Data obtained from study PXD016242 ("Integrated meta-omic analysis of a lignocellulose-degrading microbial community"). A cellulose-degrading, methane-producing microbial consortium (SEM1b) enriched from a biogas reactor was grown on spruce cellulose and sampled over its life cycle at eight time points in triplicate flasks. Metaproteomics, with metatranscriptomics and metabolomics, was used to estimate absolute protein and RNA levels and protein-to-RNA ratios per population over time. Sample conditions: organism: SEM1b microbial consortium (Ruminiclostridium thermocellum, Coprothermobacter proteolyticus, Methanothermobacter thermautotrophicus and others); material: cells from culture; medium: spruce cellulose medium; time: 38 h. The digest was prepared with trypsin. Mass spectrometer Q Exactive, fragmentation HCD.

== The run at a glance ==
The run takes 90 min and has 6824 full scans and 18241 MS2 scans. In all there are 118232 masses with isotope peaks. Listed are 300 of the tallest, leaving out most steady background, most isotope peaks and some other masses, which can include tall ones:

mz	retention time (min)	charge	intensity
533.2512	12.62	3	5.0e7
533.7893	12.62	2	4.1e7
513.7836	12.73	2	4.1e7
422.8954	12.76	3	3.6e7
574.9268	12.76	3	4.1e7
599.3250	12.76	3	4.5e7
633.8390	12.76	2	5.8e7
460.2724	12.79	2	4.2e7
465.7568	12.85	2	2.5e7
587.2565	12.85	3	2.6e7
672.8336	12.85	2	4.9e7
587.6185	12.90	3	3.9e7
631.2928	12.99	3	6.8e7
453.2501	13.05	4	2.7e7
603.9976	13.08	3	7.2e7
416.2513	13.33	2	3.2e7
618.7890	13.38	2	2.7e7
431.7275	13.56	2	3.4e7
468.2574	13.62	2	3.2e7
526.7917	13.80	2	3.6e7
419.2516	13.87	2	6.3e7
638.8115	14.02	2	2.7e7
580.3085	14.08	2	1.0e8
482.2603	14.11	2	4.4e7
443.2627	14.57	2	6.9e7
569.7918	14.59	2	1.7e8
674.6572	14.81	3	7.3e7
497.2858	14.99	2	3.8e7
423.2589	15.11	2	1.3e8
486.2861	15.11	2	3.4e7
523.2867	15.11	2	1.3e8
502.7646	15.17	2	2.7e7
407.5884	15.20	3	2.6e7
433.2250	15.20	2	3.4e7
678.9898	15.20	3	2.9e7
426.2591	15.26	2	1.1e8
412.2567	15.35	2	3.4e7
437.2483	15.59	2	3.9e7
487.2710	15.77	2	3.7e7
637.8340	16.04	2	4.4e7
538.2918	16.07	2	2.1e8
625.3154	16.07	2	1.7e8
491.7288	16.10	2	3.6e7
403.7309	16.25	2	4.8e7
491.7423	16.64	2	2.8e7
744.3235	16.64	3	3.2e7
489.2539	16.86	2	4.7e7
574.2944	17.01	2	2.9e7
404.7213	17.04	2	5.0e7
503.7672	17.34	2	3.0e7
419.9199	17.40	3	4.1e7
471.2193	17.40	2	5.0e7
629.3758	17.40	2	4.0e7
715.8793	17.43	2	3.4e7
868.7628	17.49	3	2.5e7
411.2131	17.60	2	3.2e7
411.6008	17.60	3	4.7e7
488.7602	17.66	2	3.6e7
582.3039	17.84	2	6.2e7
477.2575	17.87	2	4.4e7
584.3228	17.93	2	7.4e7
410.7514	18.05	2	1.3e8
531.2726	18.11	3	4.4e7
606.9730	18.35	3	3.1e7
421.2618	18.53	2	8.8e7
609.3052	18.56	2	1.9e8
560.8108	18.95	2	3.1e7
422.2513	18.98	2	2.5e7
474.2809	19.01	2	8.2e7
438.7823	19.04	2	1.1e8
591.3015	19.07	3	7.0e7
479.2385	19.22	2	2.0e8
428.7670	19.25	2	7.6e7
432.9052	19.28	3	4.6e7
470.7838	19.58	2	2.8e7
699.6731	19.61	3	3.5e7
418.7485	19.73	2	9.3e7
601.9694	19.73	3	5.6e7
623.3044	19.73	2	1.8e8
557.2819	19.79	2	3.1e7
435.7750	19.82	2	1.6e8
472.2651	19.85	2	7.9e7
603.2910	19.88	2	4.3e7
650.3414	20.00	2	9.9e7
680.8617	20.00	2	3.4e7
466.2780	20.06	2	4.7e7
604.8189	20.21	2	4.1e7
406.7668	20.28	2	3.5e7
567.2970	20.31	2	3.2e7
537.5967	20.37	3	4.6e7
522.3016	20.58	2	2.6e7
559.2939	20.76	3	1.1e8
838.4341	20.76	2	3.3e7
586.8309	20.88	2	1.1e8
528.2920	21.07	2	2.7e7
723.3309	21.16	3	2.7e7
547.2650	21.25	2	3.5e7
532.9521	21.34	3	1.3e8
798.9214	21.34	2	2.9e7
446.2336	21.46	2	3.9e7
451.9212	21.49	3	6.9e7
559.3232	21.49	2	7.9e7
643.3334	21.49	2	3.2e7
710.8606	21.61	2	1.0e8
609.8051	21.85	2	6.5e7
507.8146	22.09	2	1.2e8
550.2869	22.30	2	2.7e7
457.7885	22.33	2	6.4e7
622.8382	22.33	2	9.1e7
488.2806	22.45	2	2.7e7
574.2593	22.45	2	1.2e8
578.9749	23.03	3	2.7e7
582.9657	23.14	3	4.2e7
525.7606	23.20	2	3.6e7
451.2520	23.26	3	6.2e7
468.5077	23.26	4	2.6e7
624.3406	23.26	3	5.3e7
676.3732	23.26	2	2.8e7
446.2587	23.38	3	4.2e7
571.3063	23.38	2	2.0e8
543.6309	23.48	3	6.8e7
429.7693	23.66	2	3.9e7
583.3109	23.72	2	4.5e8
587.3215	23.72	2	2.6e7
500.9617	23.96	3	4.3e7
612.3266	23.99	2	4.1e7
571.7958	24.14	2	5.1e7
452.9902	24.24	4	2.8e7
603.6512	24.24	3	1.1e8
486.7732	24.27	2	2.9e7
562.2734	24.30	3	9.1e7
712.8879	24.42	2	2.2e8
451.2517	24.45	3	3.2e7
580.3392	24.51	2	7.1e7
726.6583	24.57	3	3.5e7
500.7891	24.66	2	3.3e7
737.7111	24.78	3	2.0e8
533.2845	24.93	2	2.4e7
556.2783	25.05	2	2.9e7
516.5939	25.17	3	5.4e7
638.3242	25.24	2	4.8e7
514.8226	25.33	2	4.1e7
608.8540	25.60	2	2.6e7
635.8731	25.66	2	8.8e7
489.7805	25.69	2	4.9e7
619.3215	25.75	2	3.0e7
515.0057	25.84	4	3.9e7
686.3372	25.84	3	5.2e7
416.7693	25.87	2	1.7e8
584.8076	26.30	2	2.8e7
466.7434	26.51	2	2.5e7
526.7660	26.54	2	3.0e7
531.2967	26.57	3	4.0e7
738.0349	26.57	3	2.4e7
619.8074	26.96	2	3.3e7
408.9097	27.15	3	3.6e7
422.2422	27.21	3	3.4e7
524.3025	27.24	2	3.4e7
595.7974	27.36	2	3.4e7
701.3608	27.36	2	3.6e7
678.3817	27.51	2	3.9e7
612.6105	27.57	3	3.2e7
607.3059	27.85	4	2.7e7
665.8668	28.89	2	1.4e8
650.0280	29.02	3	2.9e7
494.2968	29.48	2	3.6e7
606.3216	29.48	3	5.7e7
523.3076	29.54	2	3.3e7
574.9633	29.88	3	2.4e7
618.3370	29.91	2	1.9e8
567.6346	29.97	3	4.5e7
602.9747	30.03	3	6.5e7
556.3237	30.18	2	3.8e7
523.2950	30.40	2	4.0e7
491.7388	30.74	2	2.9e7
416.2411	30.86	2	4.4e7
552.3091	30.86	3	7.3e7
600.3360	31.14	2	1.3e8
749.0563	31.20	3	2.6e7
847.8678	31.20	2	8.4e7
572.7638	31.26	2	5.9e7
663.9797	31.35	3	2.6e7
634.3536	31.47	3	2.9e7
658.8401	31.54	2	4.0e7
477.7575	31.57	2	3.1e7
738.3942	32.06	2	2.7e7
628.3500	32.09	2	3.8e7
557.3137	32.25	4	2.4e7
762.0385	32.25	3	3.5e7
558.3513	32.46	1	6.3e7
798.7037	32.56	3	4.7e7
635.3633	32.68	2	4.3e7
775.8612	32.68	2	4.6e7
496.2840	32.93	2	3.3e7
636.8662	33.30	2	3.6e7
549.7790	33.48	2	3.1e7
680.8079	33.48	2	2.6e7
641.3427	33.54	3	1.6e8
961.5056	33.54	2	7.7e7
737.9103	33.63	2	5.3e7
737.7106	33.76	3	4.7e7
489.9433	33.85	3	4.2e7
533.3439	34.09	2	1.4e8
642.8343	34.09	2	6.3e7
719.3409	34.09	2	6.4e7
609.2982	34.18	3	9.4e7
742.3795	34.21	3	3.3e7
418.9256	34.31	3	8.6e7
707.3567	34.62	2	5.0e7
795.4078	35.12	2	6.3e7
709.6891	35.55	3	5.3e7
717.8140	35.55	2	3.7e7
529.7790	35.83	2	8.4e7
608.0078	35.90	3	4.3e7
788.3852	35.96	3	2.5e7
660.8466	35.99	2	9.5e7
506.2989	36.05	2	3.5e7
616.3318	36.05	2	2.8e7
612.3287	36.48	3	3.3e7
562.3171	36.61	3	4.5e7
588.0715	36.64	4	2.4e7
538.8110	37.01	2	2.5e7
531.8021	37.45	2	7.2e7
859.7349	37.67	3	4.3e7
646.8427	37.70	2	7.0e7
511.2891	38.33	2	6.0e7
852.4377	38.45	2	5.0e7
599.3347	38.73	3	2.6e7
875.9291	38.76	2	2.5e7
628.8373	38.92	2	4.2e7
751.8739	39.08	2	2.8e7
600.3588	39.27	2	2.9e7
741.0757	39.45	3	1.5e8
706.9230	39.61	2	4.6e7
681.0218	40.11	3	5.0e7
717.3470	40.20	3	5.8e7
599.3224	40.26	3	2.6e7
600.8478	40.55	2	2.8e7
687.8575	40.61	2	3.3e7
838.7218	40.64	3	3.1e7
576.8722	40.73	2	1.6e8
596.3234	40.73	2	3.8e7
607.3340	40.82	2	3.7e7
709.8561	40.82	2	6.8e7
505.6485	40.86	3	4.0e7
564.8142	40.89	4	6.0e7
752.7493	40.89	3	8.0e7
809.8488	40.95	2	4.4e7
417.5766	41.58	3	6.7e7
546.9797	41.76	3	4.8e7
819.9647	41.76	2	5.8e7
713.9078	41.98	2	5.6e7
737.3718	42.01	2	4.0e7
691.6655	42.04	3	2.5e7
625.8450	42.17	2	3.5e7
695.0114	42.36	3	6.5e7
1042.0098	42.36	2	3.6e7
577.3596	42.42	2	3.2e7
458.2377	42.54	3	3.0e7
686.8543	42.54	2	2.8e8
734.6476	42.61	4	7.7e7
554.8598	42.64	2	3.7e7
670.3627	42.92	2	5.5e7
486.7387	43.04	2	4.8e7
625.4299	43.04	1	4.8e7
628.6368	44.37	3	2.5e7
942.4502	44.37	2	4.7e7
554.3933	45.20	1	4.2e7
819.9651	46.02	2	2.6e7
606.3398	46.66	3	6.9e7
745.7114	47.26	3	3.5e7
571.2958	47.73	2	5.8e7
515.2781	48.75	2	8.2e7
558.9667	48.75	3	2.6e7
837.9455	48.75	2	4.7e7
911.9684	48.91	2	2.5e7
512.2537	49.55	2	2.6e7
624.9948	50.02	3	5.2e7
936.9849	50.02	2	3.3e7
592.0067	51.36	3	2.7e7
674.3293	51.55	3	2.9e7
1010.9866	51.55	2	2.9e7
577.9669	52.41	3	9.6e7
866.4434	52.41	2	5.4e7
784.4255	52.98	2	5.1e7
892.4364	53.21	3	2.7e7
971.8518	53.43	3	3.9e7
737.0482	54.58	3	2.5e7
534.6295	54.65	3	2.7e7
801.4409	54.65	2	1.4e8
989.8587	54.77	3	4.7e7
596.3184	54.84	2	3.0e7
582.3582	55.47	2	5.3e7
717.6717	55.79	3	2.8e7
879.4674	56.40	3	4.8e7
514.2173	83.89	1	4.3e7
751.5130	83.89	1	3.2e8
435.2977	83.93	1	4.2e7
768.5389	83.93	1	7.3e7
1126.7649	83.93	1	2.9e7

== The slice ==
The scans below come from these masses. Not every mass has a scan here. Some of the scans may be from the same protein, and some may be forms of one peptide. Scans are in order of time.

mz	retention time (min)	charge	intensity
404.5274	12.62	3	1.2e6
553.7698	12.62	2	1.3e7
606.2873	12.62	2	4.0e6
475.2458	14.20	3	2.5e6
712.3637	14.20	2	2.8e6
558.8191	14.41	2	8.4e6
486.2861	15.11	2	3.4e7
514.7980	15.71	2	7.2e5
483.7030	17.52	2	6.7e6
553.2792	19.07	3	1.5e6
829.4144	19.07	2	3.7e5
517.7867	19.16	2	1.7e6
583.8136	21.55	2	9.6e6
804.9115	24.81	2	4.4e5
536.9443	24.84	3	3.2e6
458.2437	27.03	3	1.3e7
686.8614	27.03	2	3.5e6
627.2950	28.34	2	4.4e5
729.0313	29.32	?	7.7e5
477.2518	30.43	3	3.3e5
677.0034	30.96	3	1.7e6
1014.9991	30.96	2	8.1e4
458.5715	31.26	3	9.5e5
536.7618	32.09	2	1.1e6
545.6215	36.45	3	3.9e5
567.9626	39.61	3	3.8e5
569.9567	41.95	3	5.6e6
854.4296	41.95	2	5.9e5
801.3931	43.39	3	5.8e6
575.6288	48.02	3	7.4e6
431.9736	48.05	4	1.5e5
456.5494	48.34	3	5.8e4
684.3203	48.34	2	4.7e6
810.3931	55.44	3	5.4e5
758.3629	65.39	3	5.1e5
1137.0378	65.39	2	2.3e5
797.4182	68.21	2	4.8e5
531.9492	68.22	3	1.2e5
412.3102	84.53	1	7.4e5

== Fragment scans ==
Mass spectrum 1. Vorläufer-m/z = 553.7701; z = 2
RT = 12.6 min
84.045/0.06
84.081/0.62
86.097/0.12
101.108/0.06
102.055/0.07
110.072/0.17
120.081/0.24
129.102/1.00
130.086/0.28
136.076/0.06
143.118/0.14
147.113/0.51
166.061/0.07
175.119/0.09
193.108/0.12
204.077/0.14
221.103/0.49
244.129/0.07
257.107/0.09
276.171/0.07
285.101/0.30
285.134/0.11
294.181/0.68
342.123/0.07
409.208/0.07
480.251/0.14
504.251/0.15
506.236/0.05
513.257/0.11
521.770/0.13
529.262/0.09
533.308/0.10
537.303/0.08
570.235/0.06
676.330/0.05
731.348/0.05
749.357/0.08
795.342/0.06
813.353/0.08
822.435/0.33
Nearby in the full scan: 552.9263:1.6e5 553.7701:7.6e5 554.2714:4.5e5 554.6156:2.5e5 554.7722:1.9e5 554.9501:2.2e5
Top hit: M[Oxidation]HGLDKDFK
Estimated probability: 0.99
Source protein: Xylose isomerase (xylA2, L7VN56, Thermoclostridium stercorarium)
Explained peaks:
mz,ion
84.081,immonium K-NH3
86.097,immonium L/I
101.108,immonium K
110.072,immonium H
120.081,immonium F
129.102,y1-H2O+
130.086,y1-NH3+
147.113,y1+
221.103,b2-CH4SO+
244.129,int. DK
257.107,a2+
276.171,y2-H2O+
285.101,b2+
294.181,y2+
342.123,b3+
409.208,y3+
480.251,y8++
506.236,b5-CH4SO+
521.770,prec-CH4SO++
537.303,y4+
570.235,b5+
749.357,b7-CH4SO+
795.342,b7-H2O+
813.353,b7+
822.435,y7+

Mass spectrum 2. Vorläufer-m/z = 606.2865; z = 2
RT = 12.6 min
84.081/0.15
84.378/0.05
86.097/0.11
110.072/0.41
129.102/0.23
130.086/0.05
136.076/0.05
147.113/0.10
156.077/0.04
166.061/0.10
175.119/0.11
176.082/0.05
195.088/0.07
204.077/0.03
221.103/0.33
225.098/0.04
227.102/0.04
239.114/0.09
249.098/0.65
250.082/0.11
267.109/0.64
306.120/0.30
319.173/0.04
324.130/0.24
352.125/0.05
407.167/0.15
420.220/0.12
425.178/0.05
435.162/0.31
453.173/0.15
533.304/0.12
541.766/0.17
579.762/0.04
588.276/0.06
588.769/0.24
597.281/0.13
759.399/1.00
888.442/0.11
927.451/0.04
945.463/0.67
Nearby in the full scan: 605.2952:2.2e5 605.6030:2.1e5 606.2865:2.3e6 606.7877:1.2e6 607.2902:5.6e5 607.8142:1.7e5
Top hit: EHGEPEITSGR
Estimated probability: 0.99
Source protein: Xylose isomerase (xylA2, L7VN56, Thermoclostridium stercorarium)
Explained peaks:
mz,ion
86.097,immonium L/I
110.072,immonium H
175.119,y1+
195.088,int. HG
227.102,int. EP
239.114,a2+
249.098,b2-H2O+
267.109,b2+
306.120,b3-H2O+
319.173,y3+
324.130,b3+
420.220,y4+
425.178,a4+
435.162,b4-H2O+
453.173,b4+
533.304,y5+
541.766,y10++
597.281,prec-H2O++
759.399,y7+
888.442,y8+
927.451,y9-H2O+
945.463,y9+

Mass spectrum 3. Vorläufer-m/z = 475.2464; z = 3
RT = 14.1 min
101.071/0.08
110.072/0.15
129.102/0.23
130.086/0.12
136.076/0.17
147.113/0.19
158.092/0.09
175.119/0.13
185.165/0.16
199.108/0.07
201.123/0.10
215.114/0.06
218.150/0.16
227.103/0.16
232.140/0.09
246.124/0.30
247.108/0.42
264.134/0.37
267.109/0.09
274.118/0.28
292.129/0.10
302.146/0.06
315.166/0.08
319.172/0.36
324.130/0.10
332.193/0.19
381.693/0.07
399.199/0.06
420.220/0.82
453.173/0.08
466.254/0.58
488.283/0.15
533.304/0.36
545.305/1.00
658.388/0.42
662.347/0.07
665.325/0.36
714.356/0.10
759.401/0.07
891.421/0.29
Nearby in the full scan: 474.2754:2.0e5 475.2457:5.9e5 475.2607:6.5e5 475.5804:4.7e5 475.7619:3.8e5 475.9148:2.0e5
Against scan 2, this peptide measures about 212.16 Da heavier. Shared peaks include that scan's y1+, y3+, y4+, y5+ and y7+. Moved by the same mass: scan 2's b4+ to 665.325 (b6+ here).
Top hit: VLEHGEPEITSGR
Estimated probability: 0.99
Source protein: Xylose isomerase (xylA2, L7VN56, Thermoclostridium stercorarium)
Explained peaks:
mz,ion
110.072,immonium H
158.092,y1-NH3+
175.119,y1+
185.165,a2+
215.114,y2-NH3+
232.140,y2+
302.146,y3-NH3+
319.172,y3+
324.130,int. EHG
381.693,b7++
420.220,y4+
453.173,int. EHGE
533.304,y5+
662.347,y6+
665.325,b6+
759.401,y7+
891.421,b8+

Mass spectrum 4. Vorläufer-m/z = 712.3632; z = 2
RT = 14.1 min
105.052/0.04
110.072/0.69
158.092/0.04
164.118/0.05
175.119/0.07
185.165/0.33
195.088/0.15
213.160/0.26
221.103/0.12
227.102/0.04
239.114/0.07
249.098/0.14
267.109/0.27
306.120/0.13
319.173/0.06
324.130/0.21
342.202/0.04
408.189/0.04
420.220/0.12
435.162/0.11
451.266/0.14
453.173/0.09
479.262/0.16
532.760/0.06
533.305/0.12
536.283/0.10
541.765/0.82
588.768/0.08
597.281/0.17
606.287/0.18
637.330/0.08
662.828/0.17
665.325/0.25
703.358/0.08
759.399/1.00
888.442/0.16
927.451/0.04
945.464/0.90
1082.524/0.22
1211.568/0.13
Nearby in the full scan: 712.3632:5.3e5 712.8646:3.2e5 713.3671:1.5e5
Same neutral mass as scan 3, at another charge and at about the same time. Shared peaks include scan 3's b6+, y1+, y3+, y4+, y5+ and y7+.
Top hit: VLEHGEPEITSGR
Estimated probability: 0.99
Source protein: Xylose isomerase (xylA2, L7VN56, Thermoclostridium stercorarium)
Explained peaks:
mz,ion
110.072,immonium H
158.092,y1-NH3+
175.119,y1+
185.165,a2+
195.088,int. HG
213.160,b2+
227.102,int. EP
239.114,int. EH-CO
249.098,int. EH-H2O
267.109,int. EH
306.120,int. EHG-H2O
319.173,y3+
324.130,int. EHG
342.202,b3+
420.220,y4+
451.266,a4+
453.173,int. EHGE
479.262,b4+
532.760,y10-H2O++
533.305,y5+
536.283,b5+
541.765,y10++
597.281,y11-H2O++
606.287,y11++
637.330,a6+
662.828,y12++
665.325,b6+
703.358,prec-H2O++
759.399,y7+
888.442,y8+
927.451,y9-H2O+
945.464,y9+
1082.524,y10+
1211.568,y11+

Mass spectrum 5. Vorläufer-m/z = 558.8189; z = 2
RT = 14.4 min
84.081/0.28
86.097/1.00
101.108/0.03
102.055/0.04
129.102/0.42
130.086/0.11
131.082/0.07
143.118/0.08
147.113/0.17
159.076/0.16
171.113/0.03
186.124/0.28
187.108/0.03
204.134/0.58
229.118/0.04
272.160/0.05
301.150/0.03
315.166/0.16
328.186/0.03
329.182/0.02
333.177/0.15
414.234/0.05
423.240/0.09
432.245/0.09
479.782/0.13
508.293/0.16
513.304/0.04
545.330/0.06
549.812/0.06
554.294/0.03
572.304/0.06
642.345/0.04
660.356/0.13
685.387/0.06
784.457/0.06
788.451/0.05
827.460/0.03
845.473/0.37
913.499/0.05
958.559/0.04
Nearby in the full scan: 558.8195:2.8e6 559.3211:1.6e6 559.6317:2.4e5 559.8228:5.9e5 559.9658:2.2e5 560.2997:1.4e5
Top hit: TGIGKDIVEGK
Estimated probability: 0.99
Source protein: Xylose isomerase (xylA2, L7VN56, Thermoclostridium stercorarium)
Explained peaks:
mz,ion
84.081,immonium K-NH3
86.097,immonium L/I
101.108,immonium K
102.055,immonium E
129.102,y1-H2O+
130.086,y1-NH3+
131.082,a2+
143.118,int. GI-CO
147.113,y1+
159.076,b2+
171.113,int. GI
186.124,y2-H2O+
187.108,y2-NH3+
204.134,y2+
229.118,int. DI
272.160,b3+
301.150,int. GKD
315.166,y3-H2O+
328.186,int. DIV
329.182,b4+
333.177,y3+
414.234,y4-H2O+
423.240,y8++
432.245,y4+
479.782,y9++
508.293,y10++
545.330,y5+
549.812,prec-H2O++
554.294,b6-H2O+
572.304,b6+
642.345,y6-H2O+
660.356,y6+
685.387,b7+
784.457,b8+
788.451,y7+
827.460,y8-H2O+
845.473,y8+
913.499,b9+
958.559,y9+

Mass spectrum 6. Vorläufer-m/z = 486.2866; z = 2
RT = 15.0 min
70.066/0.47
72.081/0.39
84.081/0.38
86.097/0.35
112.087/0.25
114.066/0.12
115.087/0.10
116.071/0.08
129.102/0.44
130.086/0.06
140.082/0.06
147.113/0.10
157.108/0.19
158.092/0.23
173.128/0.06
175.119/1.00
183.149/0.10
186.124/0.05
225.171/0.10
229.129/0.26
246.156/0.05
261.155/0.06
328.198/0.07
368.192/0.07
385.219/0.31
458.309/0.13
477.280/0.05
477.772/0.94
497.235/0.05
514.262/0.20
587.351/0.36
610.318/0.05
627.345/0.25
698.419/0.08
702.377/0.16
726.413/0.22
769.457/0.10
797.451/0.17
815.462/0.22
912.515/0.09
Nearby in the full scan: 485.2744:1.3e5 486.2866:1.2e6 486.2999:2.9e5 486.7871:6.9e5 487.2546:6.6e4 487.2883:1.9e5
Top hit: RLDEIVAR
Estimated probability: 0.99
Source protein: Xylose isomerase (xylA2, L7VN56, Thermoclostridium stercorarium)
Explained peaks:
mz,ion
72.081,immonium V
86.097,immonium L/I
112.087,immonium R-NH3
157.108,y1-H2O+
158.092,y1-NH3+
175.119,y1+
229.129,y2-NH3+
246.156,y2+
328.198,y3-NH3+
368.192,b3-NH3+
385.219,b3+
458.309,y4+
477.280,prec-H2O++
477.772,prec-NH3++
497.235,b4-NH3+
514.262,b4+
587.351,y5+
610.318,b5-NH3+
627.345,b5+
698.419,a6+
702.377,y6+
726.413,b6+
769.457,a7+
797.451,b7+
815.462,y7+

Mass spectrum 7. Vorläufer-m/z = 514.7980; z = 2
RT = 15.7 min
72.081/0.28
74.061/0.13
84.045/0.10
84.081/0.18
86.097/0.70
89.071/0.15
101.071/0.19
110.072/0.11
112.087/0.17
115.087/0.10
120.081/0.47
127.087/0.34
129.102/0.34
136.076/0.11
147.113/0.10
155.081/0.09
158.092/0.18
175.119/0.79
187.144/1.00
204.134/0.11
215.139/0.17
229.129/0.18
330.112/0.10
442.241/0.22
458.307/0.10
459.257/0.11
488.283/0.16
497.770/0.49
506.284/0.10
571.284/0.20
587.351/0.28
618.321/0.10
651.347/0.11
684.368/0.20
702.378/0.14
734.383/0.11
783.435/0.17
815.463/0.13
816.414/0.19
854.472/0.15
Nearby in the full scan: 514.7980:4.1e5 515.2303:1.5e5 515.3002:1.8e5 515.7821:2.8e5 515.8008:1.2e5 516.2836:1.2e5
Against scan 6, the neutral mass is about 57.02 Da heavier. The peaks in common include that scan's y1+, y4+, y5+, y6+ and y7+. Shifted by that mass: scan 6's b3+ to 442.241, b4+ to 571.284, b5+ to 684.368, b6+ to 783.435, b7+ to 854.472.
Top hit: [Carbamidomethyl]-RLDEIVAR
Estimated probability: 0.80
Source protein: Xylose isomerase (xylA2, L7VN56, Thermoclostridium stercorarium), if the peptide is right
Explained peaks:
mz,ion
72.081,immonium V
84.045,immonium E-H2O
86.097,immonium L/I
112.087,immonium R-NH3
158.092,y1-NH3+
175.119,y1+
229.129,y2-NH3+
442.241,b3+
458.307,y4+
506.284,prec-NH3++
571.284,b4+
587.351,y5+
684.368,b5+
702.378,y6+
783.435,b6+
815.463,y7+
854.472,b7+

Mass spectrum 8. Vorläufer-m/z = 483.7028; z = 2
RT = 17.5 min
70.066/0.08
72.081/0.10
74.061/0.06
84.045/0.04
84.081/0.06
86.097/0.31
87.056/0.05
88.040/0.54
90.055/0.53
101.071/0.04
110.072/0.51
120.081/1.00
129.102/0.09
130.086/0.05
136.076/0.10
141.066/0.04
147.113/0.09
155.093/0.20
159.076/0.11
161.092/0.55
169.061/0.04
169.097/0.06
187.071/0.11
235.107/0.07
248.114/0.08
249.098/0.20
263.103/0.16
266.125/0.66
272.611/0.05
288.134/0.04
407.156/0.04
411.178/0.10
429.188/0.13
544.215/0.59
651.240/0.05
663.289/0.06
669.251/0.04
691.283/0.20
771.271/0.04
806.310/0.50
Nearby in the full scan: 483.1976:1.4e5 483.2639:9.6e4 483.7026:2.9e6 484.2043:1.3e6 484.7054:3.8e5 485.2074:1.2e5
Top hit: HQYDFDAA
Estimated probability: 0.99
Source protein: Xylose isomerase (xylA2, L7VN56, Thermoclostridium stercorarium)
Explained peaks:
mz,ion
84.045,immonium Q-NH3
88.040,immonium D
90.055,y1+
101.071,immonium Q
110.072,immonium H
120.081,immonium F
136.076,immonium Y
159.076,int. DA-CO
161.092,y2+
187.071,int. DA
235.107,int. DF-CO
248.114,b2-H2O+
249.098,b2-NH3+
263.103,int. DF
266.125,b2+
272.611,b4++
407.156,int. QYD
411.178,b3-H2O+
429.188,b3+
544.215,b4+
663.289,a5+
691.283,b5+
806.310,b6+

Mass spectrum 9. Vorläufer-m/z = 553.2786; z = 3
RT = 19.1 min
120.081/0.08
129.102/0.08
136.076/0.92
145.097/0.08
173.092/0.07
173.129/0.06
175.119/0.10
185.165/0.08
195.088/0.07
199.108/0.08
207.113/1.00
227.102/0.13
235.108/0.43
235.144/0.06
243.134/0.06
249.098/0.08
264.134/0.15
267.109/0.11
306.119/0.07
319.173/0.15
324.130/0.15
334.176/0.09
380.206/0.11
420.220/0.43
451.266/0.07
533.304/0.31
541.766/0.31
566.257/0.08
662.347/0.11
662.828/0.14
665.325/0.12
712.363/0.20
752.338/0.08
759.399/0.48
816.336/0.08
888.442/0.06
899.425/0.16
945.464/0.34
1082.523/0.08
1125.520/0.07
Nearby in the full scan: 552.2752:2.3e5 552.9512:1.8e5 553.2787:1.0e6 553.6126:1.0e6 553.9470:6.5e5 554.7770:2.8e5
Against scan 3, the neutral mass is about 234.10 Da heavier. Recurring here: that scan's y1+, y3+, y4+, y5+, y6+ and y7+. Shifted by that mass: scan 3's b6+ to 899.425 (b8+ here), b8+ to 1125.520 (b10+ here).
Top hit: AYVLEHGEPEITSGR
Estimated probability: 0.99
Source protein: Xylose isomerase (xylA2, L7VN56, Thermoclostridium stercorarium)
Explained peaks:
mz,ion
136.076,immonium Y
175.119,y1+
195.088,int. HG
199.108,int. EP-CO
207.113,a2+
227.102,int. EP
235.108,b2+
243.134,int. LE
249.098,int. EH-H2O
267.109,int. EH
306.119,int. EHG-H2O
319.173,y3+
324.130,int. EHG
334.176,b3+
380.206,y7++
420.220,y4+
533.304,y5+
541.766,y10++
662.347,y6+
662.828,y12++
712.363,y13++
759.399,y7+
888.442,y8+
899.425,b8+
945.464,y9+
1082.523,y10+
1125.520,b10+

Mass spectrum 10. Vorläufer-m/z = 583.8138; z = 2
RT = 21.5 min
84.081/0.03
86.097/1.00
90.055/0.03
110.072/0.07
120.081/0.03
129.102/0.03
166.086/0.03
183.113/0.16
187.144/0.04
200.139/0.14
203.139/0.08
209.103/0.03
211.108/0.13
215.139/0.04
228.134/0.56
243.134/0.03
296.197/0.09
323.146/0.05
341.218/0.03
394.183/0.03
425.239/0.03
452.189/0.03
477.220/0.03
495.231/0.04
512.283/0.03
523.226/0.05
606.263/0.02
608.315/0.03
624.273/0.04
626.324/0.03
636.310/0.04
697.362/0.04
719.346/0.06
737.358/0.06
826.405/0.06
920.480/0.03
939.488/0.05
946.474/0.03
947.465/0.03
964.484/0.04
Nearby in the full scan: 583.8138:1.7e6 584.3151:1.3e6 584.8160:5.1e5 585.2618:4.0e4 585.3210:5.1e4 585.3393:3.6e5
Top hit: LNIEANHATLA
Estimated probability: 0.99
Source protein: Xylose isomerase (xylA2, L7VN56, Thermoclostridium stercorarium)
Explained peaks:
mz,ion
86.097,immonium L/I
90.055,y1+
110.072,immonium H
187.144,int. TL-CO
200.139,a2+
203.139,y2+
209.103,int. HA
211.108,b2-NH3+
215.139,int. TL
228.134,b2+
243.134,int. IE
323.146,int. ANH
341.218,b3+
394.183,int. ANHA
452.189,int. EANH
512.283,y5+
608.315,y6-H2O+
626.324,y6+
697.362,y7+
826.405,y8+
939.488,y9+
946.474,b9-H2O+
947.465,b9-NH3+
964.484,b9+

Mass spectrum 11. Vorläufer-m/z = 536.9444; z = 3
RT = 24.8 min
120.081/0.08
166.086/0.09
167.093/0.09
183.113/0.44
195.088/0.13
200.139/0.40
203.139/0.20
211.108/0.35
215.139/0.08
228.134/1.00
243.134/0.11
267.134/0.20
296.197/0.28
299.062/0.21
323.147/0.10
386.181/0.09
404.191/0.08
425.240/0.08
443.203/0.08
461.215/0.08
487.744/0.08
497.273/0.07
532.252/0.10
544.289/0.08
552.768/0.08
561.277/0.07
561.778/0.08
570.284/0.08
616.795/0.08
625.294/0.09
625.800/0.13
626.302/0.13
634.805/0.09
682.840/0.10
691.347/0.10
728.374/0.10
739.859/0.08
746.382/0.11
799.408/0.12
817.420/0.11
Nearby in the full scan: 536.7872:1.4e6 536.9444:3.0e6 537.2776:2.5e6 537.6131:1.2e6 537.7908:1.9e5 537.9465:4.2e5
Top hit: LNIEANHATLAGHTF
Estimated probability: 0.99
Source protein: Xylose isomerase (xylA2, L7VN56, Thermoclostridium stercorarium)
Explained peaks:
mz,ion
120.081,immonium F
166.086,y1+
167.093,int. GH-CO
195.088,int. GH
200.139,a2+
211.108,b2-NH3+
215.139,int. TL
228.134,b2+
243.134,int. IE
267.134,y2+
323.147,int. ANH
386.181,y3-H2O+
404.191,y3+
443.203,y4-H2O+
461.215,y4+
532.252,y5+
561.277,y11-H2O++
561.778,y11-H2O++ iso1
570.284,y11++
625.800,y12-H2O++
626.302,y12-H2O++ iso1
634.805,y12++
682.840,y13-NH3++
691.347,y13++
728.374,y7-H2O+
739.859,y14-NH3++
746.382,y7+
799.408,y8-H2O+
817.420,y8+

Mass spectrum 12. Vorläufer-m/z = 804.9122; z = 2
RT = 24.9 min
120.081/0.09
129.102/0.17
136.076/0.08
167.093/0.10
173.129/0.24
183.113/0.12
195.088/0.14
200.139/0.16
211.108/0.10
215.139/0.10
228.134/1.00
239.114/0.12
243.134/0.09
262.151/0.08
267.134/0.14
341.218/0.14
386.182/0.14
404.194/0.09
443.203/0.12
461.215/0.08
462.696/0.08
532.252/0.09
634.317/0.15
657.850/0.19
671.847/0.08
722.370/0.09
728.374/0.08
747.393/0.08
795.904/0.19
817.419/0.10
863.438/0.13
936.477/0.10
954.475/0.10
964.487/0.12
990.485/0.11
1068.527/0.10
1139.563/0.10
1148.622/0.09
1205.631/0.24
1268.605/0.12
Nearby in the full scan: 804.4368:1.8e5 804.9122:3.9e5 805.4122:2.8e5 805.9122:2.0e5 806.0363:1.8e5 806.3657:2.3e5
The same neutral mass as scan 11, in a different charge state and at about the same time. The peaks in common include scan 11's b2+, y2+, y3+, y4+, y5+ and y8+.
Top hit: LNIEANHATLAGHTF
Estimated probability: 0.99
Source protein: Xylose isomerase (xylA2, L7VN56, Thermoclostridium stercorarium)
Explained peaks:
mz,ion
120.081,immonium F
167.093,int. GH-CO
195.088,int. GH
200.139,a2+
211.108,b2-NH3+
215.139,int. TL
228.134,b2+
239.114,int. HT
243.134,int. IE
267.134,y2+
341.218,b3+
386.182,y3-H2O+
404.194,y3+
443.203,y4-H2O+
461.215,y4+
532.252,y5+
671.847,b13++
722.370,b14++
728.374,y7-H2O+
795.904,prec-H2O++
817.419,y8+
863.438,b8+
936.477,y9-H2O+
954.475,y9+
964.487,b9+
1068.527,y10+
1139.563,y11+
1205.631,b12+
1268.605,y12+

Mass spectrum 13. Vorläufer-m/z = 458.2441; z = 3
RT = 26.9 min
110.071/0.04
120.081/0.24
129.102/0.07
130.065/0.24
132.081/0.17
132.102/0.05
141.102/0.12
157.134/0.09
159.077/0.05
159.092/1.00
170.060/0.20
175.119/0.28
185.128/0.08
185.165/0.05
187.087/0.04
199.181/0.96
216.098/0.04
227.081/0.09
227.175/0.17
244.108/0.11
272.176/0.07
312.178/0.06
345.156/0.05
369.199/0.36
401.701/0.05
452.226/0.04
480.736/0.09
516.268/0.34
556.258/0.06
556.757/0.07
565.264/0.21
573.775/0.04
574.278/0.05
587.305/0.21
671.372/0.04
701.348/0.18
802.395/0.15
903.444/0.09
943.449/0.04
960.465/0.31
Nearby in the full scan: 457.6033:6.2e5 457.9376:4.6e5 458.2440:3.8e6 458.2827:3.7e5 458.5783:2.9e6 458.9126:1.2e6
Top hit: LLWGTTNAFGHR
Estimated probability: 0.99
Source protein: Xylose isomerase (xylA2, L7VN56, Thermoclostridium stercorarium)
Explained peaks:
mz,ion
110.071,immonium H
120.081,immonium F
159.077,int. GT
159.092,immonium W
175.119,y1+
199.181,a2+
216.098,int. TN
227.175,b2+
244.108,int. WG
312.178,y2+
345.156,int. WGT
369.199,y3+
401.701,y7++
452.226,y8++
480.736,y9++
516.268,y4+
565.264,y10-NH3++
573.775,y10++
574.278,y10++ iso1
587.305,y5+
701.348,y6+
802.395,y7+
903.444,y8+
960.465,y9+

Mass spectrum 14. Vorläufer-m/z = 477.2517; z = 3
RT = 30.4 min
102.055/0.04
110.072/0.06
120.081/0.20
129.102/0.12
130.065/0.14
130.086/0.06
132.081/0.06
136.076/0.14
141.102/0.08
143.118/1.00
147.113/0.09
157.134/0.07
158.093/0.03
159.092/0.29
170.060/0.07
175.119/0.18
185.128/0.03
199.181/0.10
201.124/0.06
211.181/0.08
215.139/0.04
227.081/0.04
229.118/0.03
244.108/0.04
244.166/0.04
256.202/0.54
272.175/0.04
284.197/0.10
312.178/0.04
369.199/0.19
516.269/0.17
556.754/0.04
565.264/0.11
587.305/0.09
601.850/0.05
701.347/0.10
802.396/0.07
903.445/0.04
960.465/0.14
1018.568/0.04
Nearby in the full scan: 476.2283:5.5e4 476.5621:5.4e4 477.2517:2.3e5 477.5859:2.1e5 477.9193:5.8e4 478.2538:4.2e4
Compared with scan 13, the neutral mass is about 57.02 Da heavier. Shared peaks include scan 13's y2+, y3+, y4+, y5+, y6+, y7+, y8+ and y9+. Shifted by that mass: that scan's b2+ to 284.197.
Top hit: [Carbamidomethyl]-LLWGTTNAFGHR
Estimated probability: 0.70
Source protein: Xylose isomerase (xylA2, L7VN56, Thermoclostridium stercorarium), if the peptide is right
Explained peaks:
mz,ion
110.072,immonium H
120.081,immonium F
143.118,a1+
158.093,y1-NH3+
159.092,immonium W
175.119,y1+
244.108,int. WG
256.202,a2+
284.197,b2+
312.178,y2+
369.199,y3+
516.269,y4+
565.264,y10-NH3++
587.305,y5+
701.347,y6+
802.396,y7+
903.445,y8+
960.465,y9+

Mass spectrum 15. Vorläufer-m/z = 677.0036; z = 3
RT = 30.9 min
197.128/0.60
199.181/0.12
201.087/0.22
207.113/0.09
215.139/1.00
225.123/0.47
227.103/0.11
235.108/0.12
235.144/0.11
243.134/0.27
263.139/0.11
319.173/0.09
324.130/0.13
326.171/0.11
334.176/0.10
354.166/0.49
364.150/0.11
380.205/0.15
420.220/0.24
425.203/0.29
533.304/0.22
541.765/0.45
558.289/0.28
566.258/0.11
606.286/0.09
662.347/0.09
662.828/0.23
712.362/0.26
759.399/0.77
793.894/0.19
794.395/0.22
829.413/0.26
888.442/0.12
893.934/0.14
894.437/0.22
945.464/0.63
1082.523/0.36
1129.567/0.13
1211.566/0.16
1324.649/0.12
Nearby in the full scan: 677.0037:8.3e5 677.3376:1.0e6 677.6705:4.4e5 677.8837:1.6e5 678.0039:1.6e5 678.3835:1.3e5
Relative to scan 9, the neutral mass is about 371.17 Da heavier. The peaks in common include that scan's y7+, y7++, y8+, y9+, y10+, y10++, y12++ and y13++.
Top hit: ELEAYVLEHGEPEITSGR
Estimated probability: 0.99
Source protein: Xylose isomerase (xylA2, L7VN56, Thermoclostridium stercorarium)
Explained peaks:
mz,ion
201.087,int. EA
207.113,int. AY-CO
215.139,a2+
225.123,b2-H2O+
227.103,int. EP
235.108,int. AY
235.144,int. YV-CO
243.134,b2+
263.139,int. YV
319.173,y3+
324.130,int. EHG
334.176,int. AYV
354.166,b3-H2O+
364.150,int. EAY
380.205,y7++
420.220,y4+
425.203,b4-H2O+
533.304,y5+
541.765,y10++
662.347,y6+
662.828,y12++
712.362,y13++
759.399,y7+
793.894,y14++
794.395,y14++ iso1
829.413,y15++
888.442,y8+
893.934,y16++
894.437,y16++ iso1
945.464,y9+
1082.523,y10+
1211.566,y11+
1324.649,y12+

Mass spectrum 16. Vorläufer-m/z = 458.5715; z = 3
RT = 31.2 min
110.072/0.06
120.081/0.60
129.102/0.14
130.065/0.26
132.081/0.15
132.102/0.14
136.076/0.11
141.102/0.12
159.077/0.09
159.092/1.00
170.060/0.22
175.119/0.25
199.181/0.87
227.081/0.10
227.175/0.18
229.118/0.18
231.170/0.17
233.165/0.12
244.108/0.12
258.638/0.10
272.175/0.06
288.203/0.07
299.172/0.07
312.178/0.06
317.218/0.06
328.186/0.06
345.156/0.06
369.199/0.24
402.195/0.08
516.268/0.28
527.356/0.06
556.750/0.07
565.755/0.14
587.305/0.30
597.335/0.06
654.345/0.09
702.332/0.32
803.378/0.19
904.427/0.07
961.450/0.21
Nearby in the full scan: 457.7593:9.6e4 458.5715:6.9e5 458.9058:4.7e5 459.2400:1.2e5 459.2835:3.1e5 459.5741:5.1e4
Compared with scan 13, this peptide measures about 0.98 Da heavier. Recurring here: scan 13's b2+, y1+, y2+, y3+, y4+ and y5+. Moved by the same mass, divided by the ion's charge: that scan's y6+ to 702.332, y7+ to 803.378, y7++ to 402.195, y8+ to 904.427, y9+ to 961.450.
Top hit: LLWGTTN[Deamidated]AFGHR
Estimated probability: 0.99
Source protein: Xylose isomerase (xylA2, L7VN56, Thermoclostridium stercorarium)
Explained peaks:
mz,ion
110.072,immonium H
120.081,immonium F
159.077,int. GT
159.092,immonium W
175.119,y1+
199.181,a2+
227.175,b2+
244.108,int. WG
258.638,y4++
312.178,y2+
345.156,int. WGT
369.199,y3+
402.195,y7++
516.268,y4+
565.755,y10-NH3++
587.305,y5+
702.332,y6+
803.378,y7+
904.427,y8+
961.450,y9+

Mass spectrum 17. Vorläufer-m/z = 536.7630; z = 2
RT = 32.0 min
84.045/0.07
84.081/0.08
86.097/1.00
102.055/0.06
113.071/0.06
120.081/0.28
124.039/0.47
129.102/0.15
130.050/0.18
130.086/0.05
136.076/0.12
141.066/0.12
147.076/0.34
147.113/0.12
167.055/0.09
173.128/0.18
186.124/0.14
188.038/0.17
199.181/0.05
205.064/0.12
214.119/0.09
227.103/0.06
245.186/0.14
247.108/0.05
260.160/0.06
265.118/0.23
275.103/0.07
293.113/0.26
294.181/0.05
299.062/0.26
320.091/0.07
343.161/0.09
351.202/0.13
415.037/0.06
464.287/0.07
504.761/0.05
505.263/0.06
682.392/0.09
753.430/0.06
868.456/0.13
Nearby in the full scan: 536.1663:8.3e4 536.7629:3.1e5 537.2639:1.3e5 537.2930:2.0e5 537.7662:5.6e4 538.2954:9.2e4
Top hit: GM[Oxidation]DAFALGFK
Estimated probability: 0.99
Source protein: Xylose isomerase (xylA2, L7VN56, Thermoclostridium stercorarium)
Explained peaks:
mz,ion
84.081,immonium K-NH3
86.097,immonium L/I
120.081,immonium F
129.102,y1-H2O+
130.086,y1-NH3+
141.066,b2-CH4SO+
147.113,y1+
205.064,b2+
294.181,y2+
320.091,b3+
351.202,y3+
464.287,y4+
504.761,prec-CH4SO++
505.263,prec-CH4SO++ iso1
682.392,y6+
753.430,y7+
868.456,y8+

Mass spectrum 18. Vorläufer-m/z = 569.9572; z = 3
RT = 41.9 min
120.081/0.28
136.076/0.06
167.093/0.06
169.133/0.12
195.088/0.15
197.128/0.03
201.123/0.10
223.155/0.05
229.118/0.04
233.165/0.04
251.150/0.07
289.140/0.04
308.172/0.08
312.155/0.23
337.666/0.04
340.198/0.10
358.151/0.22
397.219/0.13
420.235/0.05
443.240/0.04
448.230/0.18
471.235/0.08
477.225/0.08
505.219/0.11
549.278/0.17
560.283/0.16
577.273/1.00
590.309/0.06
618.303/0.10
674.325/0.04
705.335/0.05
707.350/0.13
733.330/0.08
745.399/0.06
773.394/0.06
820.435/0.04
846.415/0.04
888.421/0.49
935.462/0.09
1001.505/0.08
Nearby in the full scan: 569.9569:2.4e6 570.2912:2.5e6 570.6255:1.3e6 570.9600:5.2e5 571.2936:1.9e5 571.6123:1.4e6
Top hit: RGSFEPVDLFYGHIA
Estimated probability: 0.99
Source protein: Xylose isomerase (xylA2, L7VN56, Thermoclostridium stercorarium)
Explained peaks:
mz,ion
120.081,immonium F
136.076,immonium Y
167.093,int. GH-CO
169.133,int. PV-CO
195.088,int. GH
197.128,int. PV
201.123,int. DL-CO
223.155,int. HI-CO
229.118,int. DL
251.150,int. HI
289.140,b5++
308.172,int. GHI
312.155,int. PVD
337.666,b6++
340.198,y3+
358.151,int. YGH
397.219,y4+
420.235,a4+
448.230,b4+
471.235,int. YGHI
505.219,int. FYGH
549.278,a5+
560.283,y5+
577.273,b5+
674.325,b6+
707.350,y6+
745.399,a7+
773.394,b7+
820.435,y7+
888.421,b8+
935.462,y8+
1001.505,b9+

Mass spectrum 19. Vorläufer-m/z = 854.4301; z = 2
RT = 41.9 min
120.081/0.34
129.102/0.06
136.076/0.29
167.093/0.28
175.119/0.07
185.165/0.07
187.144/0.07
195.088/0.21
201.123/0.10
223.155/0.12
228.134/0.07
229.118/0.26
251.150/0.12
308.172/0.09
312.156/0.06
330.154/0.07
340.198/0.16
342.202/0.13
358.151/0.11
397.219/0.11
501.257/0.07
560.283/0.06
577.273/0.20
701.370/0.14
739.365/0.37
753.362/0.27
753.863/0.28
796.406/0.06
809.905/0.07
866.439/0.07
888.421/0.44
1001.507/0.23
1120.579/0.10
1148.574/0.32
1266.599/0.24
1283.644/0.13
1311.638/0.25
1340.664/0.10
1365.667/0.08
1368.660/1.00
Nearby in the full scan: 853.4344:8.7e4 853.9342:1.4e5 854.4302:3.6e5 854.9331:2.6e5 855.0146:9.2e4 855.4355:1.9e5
Same neutral mass as scan 18, in a different charge state and at about the same time. The peaks in common include scan 18's b5+, b8+, b9+, y3+, y4+ and y5+.
Top hit: RGSFEPVDLFYGHIA
Estimated probability: 0.99
Source protein: Xylose isomerase (xylA2, L7VN56, Thermoclostridium stercorarium)
Explained peaks:
mz,ion
120.081,immonium F
136.076,immonium Y
167.093,int. GH-CO
195.088,int. GH
201.123,int. DL-CO
223.155,int. HI-CO
229.118,int. DL
251.150,int. HI
308.172,int. GHI
312.156,int. PVD
340.198,y3+
358.151,int. YGH
397.219,y4+
501.257,b9++
560.283,y5+
577.273,b5+
753.362,b13++
753.863,b13++ iso1
809.905,b14++
888.421,b8+
1001.507,b9+
1120.579,a10+
1148.574,b10+
1283.644,a11+
1311.638,b11+
1340.664,a12+
1368.660,b12+

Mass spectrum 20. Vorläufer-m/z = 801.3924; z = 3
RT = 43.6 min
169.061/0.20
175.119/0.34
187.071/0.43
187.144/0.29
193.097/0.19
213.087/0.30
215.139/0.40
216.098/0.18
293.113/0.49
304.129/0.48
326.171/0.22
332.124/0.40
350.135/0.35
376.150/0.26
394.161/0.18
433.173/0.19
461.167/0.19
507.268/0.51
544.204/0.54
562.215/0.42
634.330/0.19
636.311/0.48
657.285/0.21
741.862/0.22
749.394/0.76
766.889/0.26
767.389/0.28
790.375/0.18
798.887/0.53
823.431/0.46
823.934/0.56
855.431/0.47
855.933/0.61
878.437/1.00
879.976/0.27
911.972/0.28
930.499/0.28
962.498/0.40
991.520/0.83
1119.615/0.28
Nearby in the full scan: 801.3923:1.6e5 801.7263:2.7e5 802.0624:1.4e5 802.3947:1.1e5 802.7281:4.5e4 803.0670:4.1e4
Top hit: unknown

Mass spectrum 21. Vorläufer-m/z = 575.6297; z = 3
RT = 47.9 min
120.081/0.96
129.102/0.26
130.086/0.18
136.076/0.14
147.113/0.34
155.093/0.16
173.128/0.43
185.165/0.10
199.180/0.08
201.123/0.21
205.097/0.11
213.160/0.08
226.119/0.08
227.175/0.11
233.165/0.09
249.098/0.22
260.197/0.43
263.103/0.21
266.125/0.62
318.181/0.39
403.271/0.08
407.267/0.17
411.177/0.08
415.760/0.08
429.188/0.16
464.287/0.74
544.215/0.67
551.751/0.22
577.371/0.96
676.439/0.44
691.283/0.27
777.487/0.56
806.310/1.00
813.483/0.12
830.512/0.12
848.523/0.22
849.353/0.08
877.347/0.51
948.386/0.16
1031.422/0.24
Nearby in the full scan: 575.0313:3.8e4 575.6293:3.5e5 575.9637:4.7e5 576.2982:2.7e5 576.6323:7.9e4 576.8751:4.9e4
Relative to scan 8, the neutral mass is about 758.48 Da heavier. Shared peaks include scan 8's b2+, b3+, b4+, b5+ and b6+. Moved by the same mass: scan 8's y1+ to 848.523 (y8+ here).
Top hit: HQYDFDAATVIGFLK
Estimated probability: 0.99
Source protein: Xylose isomerase (xylA2, L7VN56, Thermoclostridium stercorarium)
Explained peaks:
mz,ion
120.081,immonium F
129.102,y1-H2O+
130.086,y1-NH3+
136.076,immonium Y
147.113,y1+
173.128,int. TV-CO
185.165,int. VI-CO
201.123,int. TV
205.097,int. GF
213.160,int. VI
249.098,b2-NH3+
260.197,y2+
263.103,int. DF
266.125,b2+
318.181,int. IGF
407.267,y3+
411.177,b3-H2O+
415.760,y8-H2O++
429.188,b3+
464.287,y4+
544.215,b4+
577.371,y5+
676.439,y6+
691.283,b5+
777.487,y7+
806.310,b6+
830.512,y8-H2O+
848.523,y8+
849.353,a7+
877.347,b7+
948.386,b8+
1031.422,b9-H2O+

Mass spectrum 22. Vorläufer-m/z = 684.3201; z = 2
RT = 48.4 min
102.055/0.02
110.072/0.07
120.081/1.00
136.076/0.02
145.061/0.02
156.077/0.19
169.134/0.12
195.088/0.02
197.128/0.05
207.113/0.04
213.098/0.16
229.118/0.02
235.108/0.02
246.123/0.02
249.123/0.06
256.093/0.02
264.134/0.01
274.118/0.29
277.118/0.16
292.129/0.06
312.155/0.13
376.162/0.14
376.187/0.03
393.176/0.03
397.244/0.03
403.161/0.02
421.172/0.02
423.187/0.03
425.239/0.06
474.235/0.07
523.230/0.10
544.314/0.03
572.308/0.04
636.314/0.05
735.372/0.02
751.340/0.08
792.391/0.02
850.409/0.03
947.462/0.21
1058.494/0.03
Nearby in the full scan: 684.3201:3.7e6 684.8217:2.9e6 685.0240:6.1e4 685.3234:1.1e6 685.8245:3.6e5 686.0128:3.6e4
Top hit: GSFEPVDLFYGH
Estimated probability: 0.99
Source protein: Xylose isomerase (xylA2, L7VN56, Thermoclostridium stercorarium)
Explained peaks:
mz,ion
102.055,immonium E
110.072,immonium H
120.081,immonium F
136.076,immonium Y
145.061,b2+
156.077,y1+
169.134,int. PV-CO
195.088,y2-H2O+
197.128,int. PV
207.113,int. SF-CO
213.098,y2+
229.118,int. DL
235.108,int. SF
249.123,int. FE-CO
264.134,a3+
274.118,b3-H2O+
277.118,int. FE
292.129,b3+
312.155,int. PVD
376.162,y3+
376.187,int. DLF
393.176,a4+
403.161,b4-H2O+
421.172,b4+
425.239,int. PVDL
474.235,y8++
523.230,y4+
572.308,int. PVDLF
636.314,y5+
735.372,int. PVDLFY
751.340,y6+
850.409,y7+
947.462,y8+
1058.494,y9-H2O+

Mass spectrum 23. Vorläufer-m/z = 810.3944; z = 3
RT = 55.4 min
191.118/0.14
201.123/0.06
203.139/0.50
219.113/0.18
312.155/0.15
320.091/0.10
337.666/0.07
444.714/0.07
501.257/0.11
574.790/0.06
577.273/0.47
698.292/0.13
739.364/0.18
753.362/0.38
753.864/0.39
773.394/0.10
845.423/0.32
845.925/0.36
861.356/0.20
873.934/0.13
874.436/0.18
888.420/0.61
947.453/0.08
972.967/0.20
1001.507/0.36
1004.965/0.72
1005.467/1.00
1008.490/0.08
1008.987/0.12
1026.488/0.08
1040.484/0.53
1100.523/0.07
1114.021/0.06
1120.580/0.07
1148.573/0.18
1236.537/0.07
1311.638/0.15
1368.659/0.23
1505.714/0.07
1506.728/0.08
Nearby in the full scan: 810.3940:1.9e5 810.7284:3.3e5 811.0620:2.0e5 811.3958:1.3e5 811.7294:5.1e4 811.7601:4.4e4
Compared with scan 18, this peptide measures about 721.31 Da heavier. Recurring here: scan 18's b5+, b6++, b7+, b8+ and b9+.
Top hit: RGSFEPVDLFYGHIAGM[Oxidation]DAFAL
Estimated probability: 0.99
Source protein: Xylose isomerase (xylA2, L7VN56, Thermoclostridium stercorarium)
Explained peaks:
mz,ion
191.118,int. AF-CO
203.139,y2+
219.113,int. AF
312.155,int. PVD
320.091,int. GM[Oxidation]D
337.666,b6++
444.714,b8++
501.257,b9++
574.790,b10++
577.273,b5+
753.362,b13++
753.864,b13++ iso1
773.394,b7+
845.423,b15++
845.925,b15++ iso1
873.934,b16++
874.436,b16++ iso1
888.420,b8+
947.453,b17++
1001.507,b9+
1004.965,b18++
1005.467,b18++ iso1
1040.484,b19++
1100.523,y11-H2O+
1114.021,b20++
1120.580,a10+
1148.573,b10+
1311.638,b11+
1368.659,b12+
1505.714,b13+
1506.728,b13+ iso1

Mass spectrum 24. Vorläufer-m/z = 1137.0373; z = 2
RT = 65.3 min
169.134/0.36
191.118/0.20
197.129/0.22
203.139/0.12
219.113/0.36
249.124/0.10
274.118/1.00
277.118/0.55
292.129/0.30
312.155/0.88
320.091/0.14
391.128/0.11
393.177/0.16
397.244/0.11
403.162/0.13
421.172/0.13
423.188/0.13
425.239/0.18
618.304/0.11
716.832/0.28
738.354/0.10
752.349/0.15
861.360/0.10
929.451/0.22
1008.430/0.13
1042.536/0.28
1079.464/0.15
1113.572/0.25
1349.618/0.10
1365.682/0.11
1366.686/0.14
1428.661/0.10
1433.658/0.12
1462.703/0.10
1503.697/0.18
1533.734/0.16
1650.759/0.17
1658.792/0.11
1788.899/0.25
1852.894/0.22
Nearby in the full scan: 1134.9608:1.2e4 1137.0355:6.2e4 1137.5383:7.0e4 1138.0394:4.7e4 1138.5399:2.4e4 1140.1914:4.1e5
Against scan 23, this peptide measures about 156.10 Da lighter. The peaks in common include that scan's y2+. Shifted by that mass: that scan's b5+ to 421.172 (b4+ here), b13+ to 1349.618 (b12+ here).
Top hit: GSFEPVDLFYGHIAGM[Oxidation]DAFAL
Estimated probability: 0.90
Source protein: Xylose isomerase (xylA2, L7VN56, Thermoclostridium stercorarium)
Explained peaks:
mz,ion
203.139,y2+
274.118,b3-H2O+
292.129,b3+
312.155,int. PVD
320.091,int. GM[Oxidation]D
391.128,int. AGM[Oxidation]D
393.177,a4+
403.162,b4-H2O+
421.172,b4+
425.239,int. PVDL
1349.618,b12+
1428.661,y13+
1462.703,b13+
1533.734,b14+
1788.899,y17-CH4SO+
1852.894,y17+

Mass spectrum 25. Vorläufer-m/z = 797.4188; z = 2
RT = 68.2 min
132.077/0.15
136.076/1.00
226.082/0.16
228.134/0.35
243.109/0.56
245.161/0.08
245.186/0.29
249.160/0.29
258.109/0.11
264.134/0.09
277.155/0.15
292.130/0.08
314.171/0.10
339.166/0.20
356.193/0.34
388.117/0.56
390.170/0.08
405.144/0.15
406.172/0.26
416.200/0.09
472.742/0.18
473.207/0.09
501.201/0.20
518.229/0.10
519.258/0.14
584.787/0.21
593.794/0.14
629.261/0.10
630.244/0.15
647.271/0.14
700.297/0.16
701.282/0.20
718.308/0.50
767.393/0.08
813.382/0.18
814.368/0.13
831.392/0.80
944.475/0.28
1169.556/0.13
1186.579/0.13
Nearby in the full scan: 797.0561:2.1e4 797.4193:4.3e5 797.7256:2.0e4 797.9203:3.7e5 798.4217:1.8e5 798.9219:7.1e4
Top hit: QEM[Oxidation]LEAILNQYIL
Estimated probability: 0.99
Source protein: Xylose isomerase (xylA2, L7VN56, Thermoclostridium stercorarium)
Explained peaks:
mz,ion
136.076,immonium Y
228.134,int. LN
243.109,int. NQ
245.186,y2+
249.160,int. YI-CO
258.109,b2+
264.134,int. QY-CO
277.155,int. YI
292.130,int. QY
314.171,int. LEA
356.193,int. LNQ
388.117,b3-NH3+
390.170,int. EM[Oxidation]L
405.144,b3+
406.172,int. NQY
501.201,b4-NH3+
518.229,b4+
519.258,int. LNQY
629.261,b5-H2O+
630.244,b5-NH3+
647.271,b5+
700.297,b6-H2O+
701.282,b6-NH3+
718.308,b6+
767.393,b7-CH4SO+
813.382,b7-H2O+
814.368,b7-NH3+
831.392,b7+
944.475,b8+
1169.556,b10-NH3+
1186.579,b10+

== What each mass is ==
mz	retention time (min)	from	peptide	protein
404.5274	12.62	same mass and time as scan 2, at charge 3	EHGEPEITSGR	xylA2
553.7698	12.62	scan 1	M[Oxidation]HGLDKDFK	xylA2
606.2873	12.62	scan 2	EHGEPEITSGR	xylA2
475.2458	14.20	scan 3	VLEHGEPEITSGR	xylA2
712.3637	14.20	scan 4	VLEHGEPEITSGR	xylA2
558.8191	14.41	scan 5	TGIGKDIVEGK	xylA2
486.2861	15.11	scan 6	RLDEIVAR	xylA2
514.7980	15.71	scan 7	[Carbamidomethyl]-RLDEIVAR (uncertain)	xylA2, if the peptide is right
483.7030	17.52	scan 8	HQYDFDAA	xylA2
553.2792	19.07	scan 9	AYVLEHGEPEITSGR	xylA2
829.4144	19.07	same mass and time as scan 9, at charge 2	AYVLEHGEPEITSGR	xylA2
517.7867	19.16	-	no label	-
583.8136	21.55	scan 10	LNIEANHATLA	xylA2
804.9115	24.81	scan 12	LNIEANHATLAGHTF	xylA2
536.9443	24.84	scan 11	LNIEANHATLAGHTF	xylA2
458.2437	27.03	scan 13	LLWGTTNAFGHR	xylA2
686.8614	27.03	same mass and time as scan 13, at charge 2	LLWGTTNAFGHR	xylA2
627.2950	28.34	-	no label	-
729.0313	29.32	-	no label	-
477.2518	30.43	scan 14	[Carbamidomethyl]-LLWGTTNAFGHR (uncertain)	xylA2, if the peptide is right
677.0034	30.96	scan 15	ELEAYVLEHGEPEITSGR	xylA2
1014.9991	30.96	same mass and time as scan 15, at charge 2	ELEAYVLEHGEPEITSGR	xylA2
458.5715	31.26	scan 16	LLWGTTN[Deamidated]AFGHR	xylA2
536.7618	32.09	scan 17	GM[Oxidation]DAFALGFK	xylA2
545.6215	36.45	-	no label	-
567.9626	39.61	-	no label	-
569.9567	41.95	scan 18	RGSFEPVDLFYGHIA	xylA2
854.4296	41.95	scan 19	RGSFEPVDLFYGHIA	xylA2
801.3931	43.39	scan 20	no label	-
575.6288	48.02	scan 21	HQYDFDAATVIGFLK	xylA2
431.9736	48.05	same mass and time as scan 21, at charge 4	HQYDFDAATVIGFLK	xylA2
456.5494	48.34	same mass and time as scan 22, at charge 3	GSFEPVDLFYGH	xylA2
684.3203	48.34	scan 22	GSFEPVDLFYGH	xylA2
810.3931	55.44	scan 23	RGSFEPVDLFYGHIAGM[Oxidation]DAFAL	xylA2
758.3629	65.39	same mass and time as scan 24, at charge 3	GSFEPVDLFYGHIAGM[Oxidation]DAFAL	xylA2
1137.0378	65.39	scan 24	GSFEPVDLFYGHIAGM[Oxidation]DAFAL	xylA2
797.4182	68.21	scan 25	QEM[Oxidation]LEAILNQYIL	xylA2
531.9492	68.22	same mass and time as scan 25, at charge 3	QEM[Oxidation]LEAILNQYIL	xylA2
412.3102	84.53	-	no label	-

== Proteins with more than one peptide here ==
- Scans 1, 2, 3, 4, 5, 6, 8, 9, 10, 11, 12, 13, 15, 16, 17, 18, 19, 21, 22, 23, 24 and 25: 18 peptides of Xylose isomerase (xylA2, L7VN56, Thermoclostridium stercorarium). These scans cover residues 119-126, 138-149, 242-280, 345-369, 393-403 and 408-438 of its 441 residues. Scans 7 and 14 may belong here too.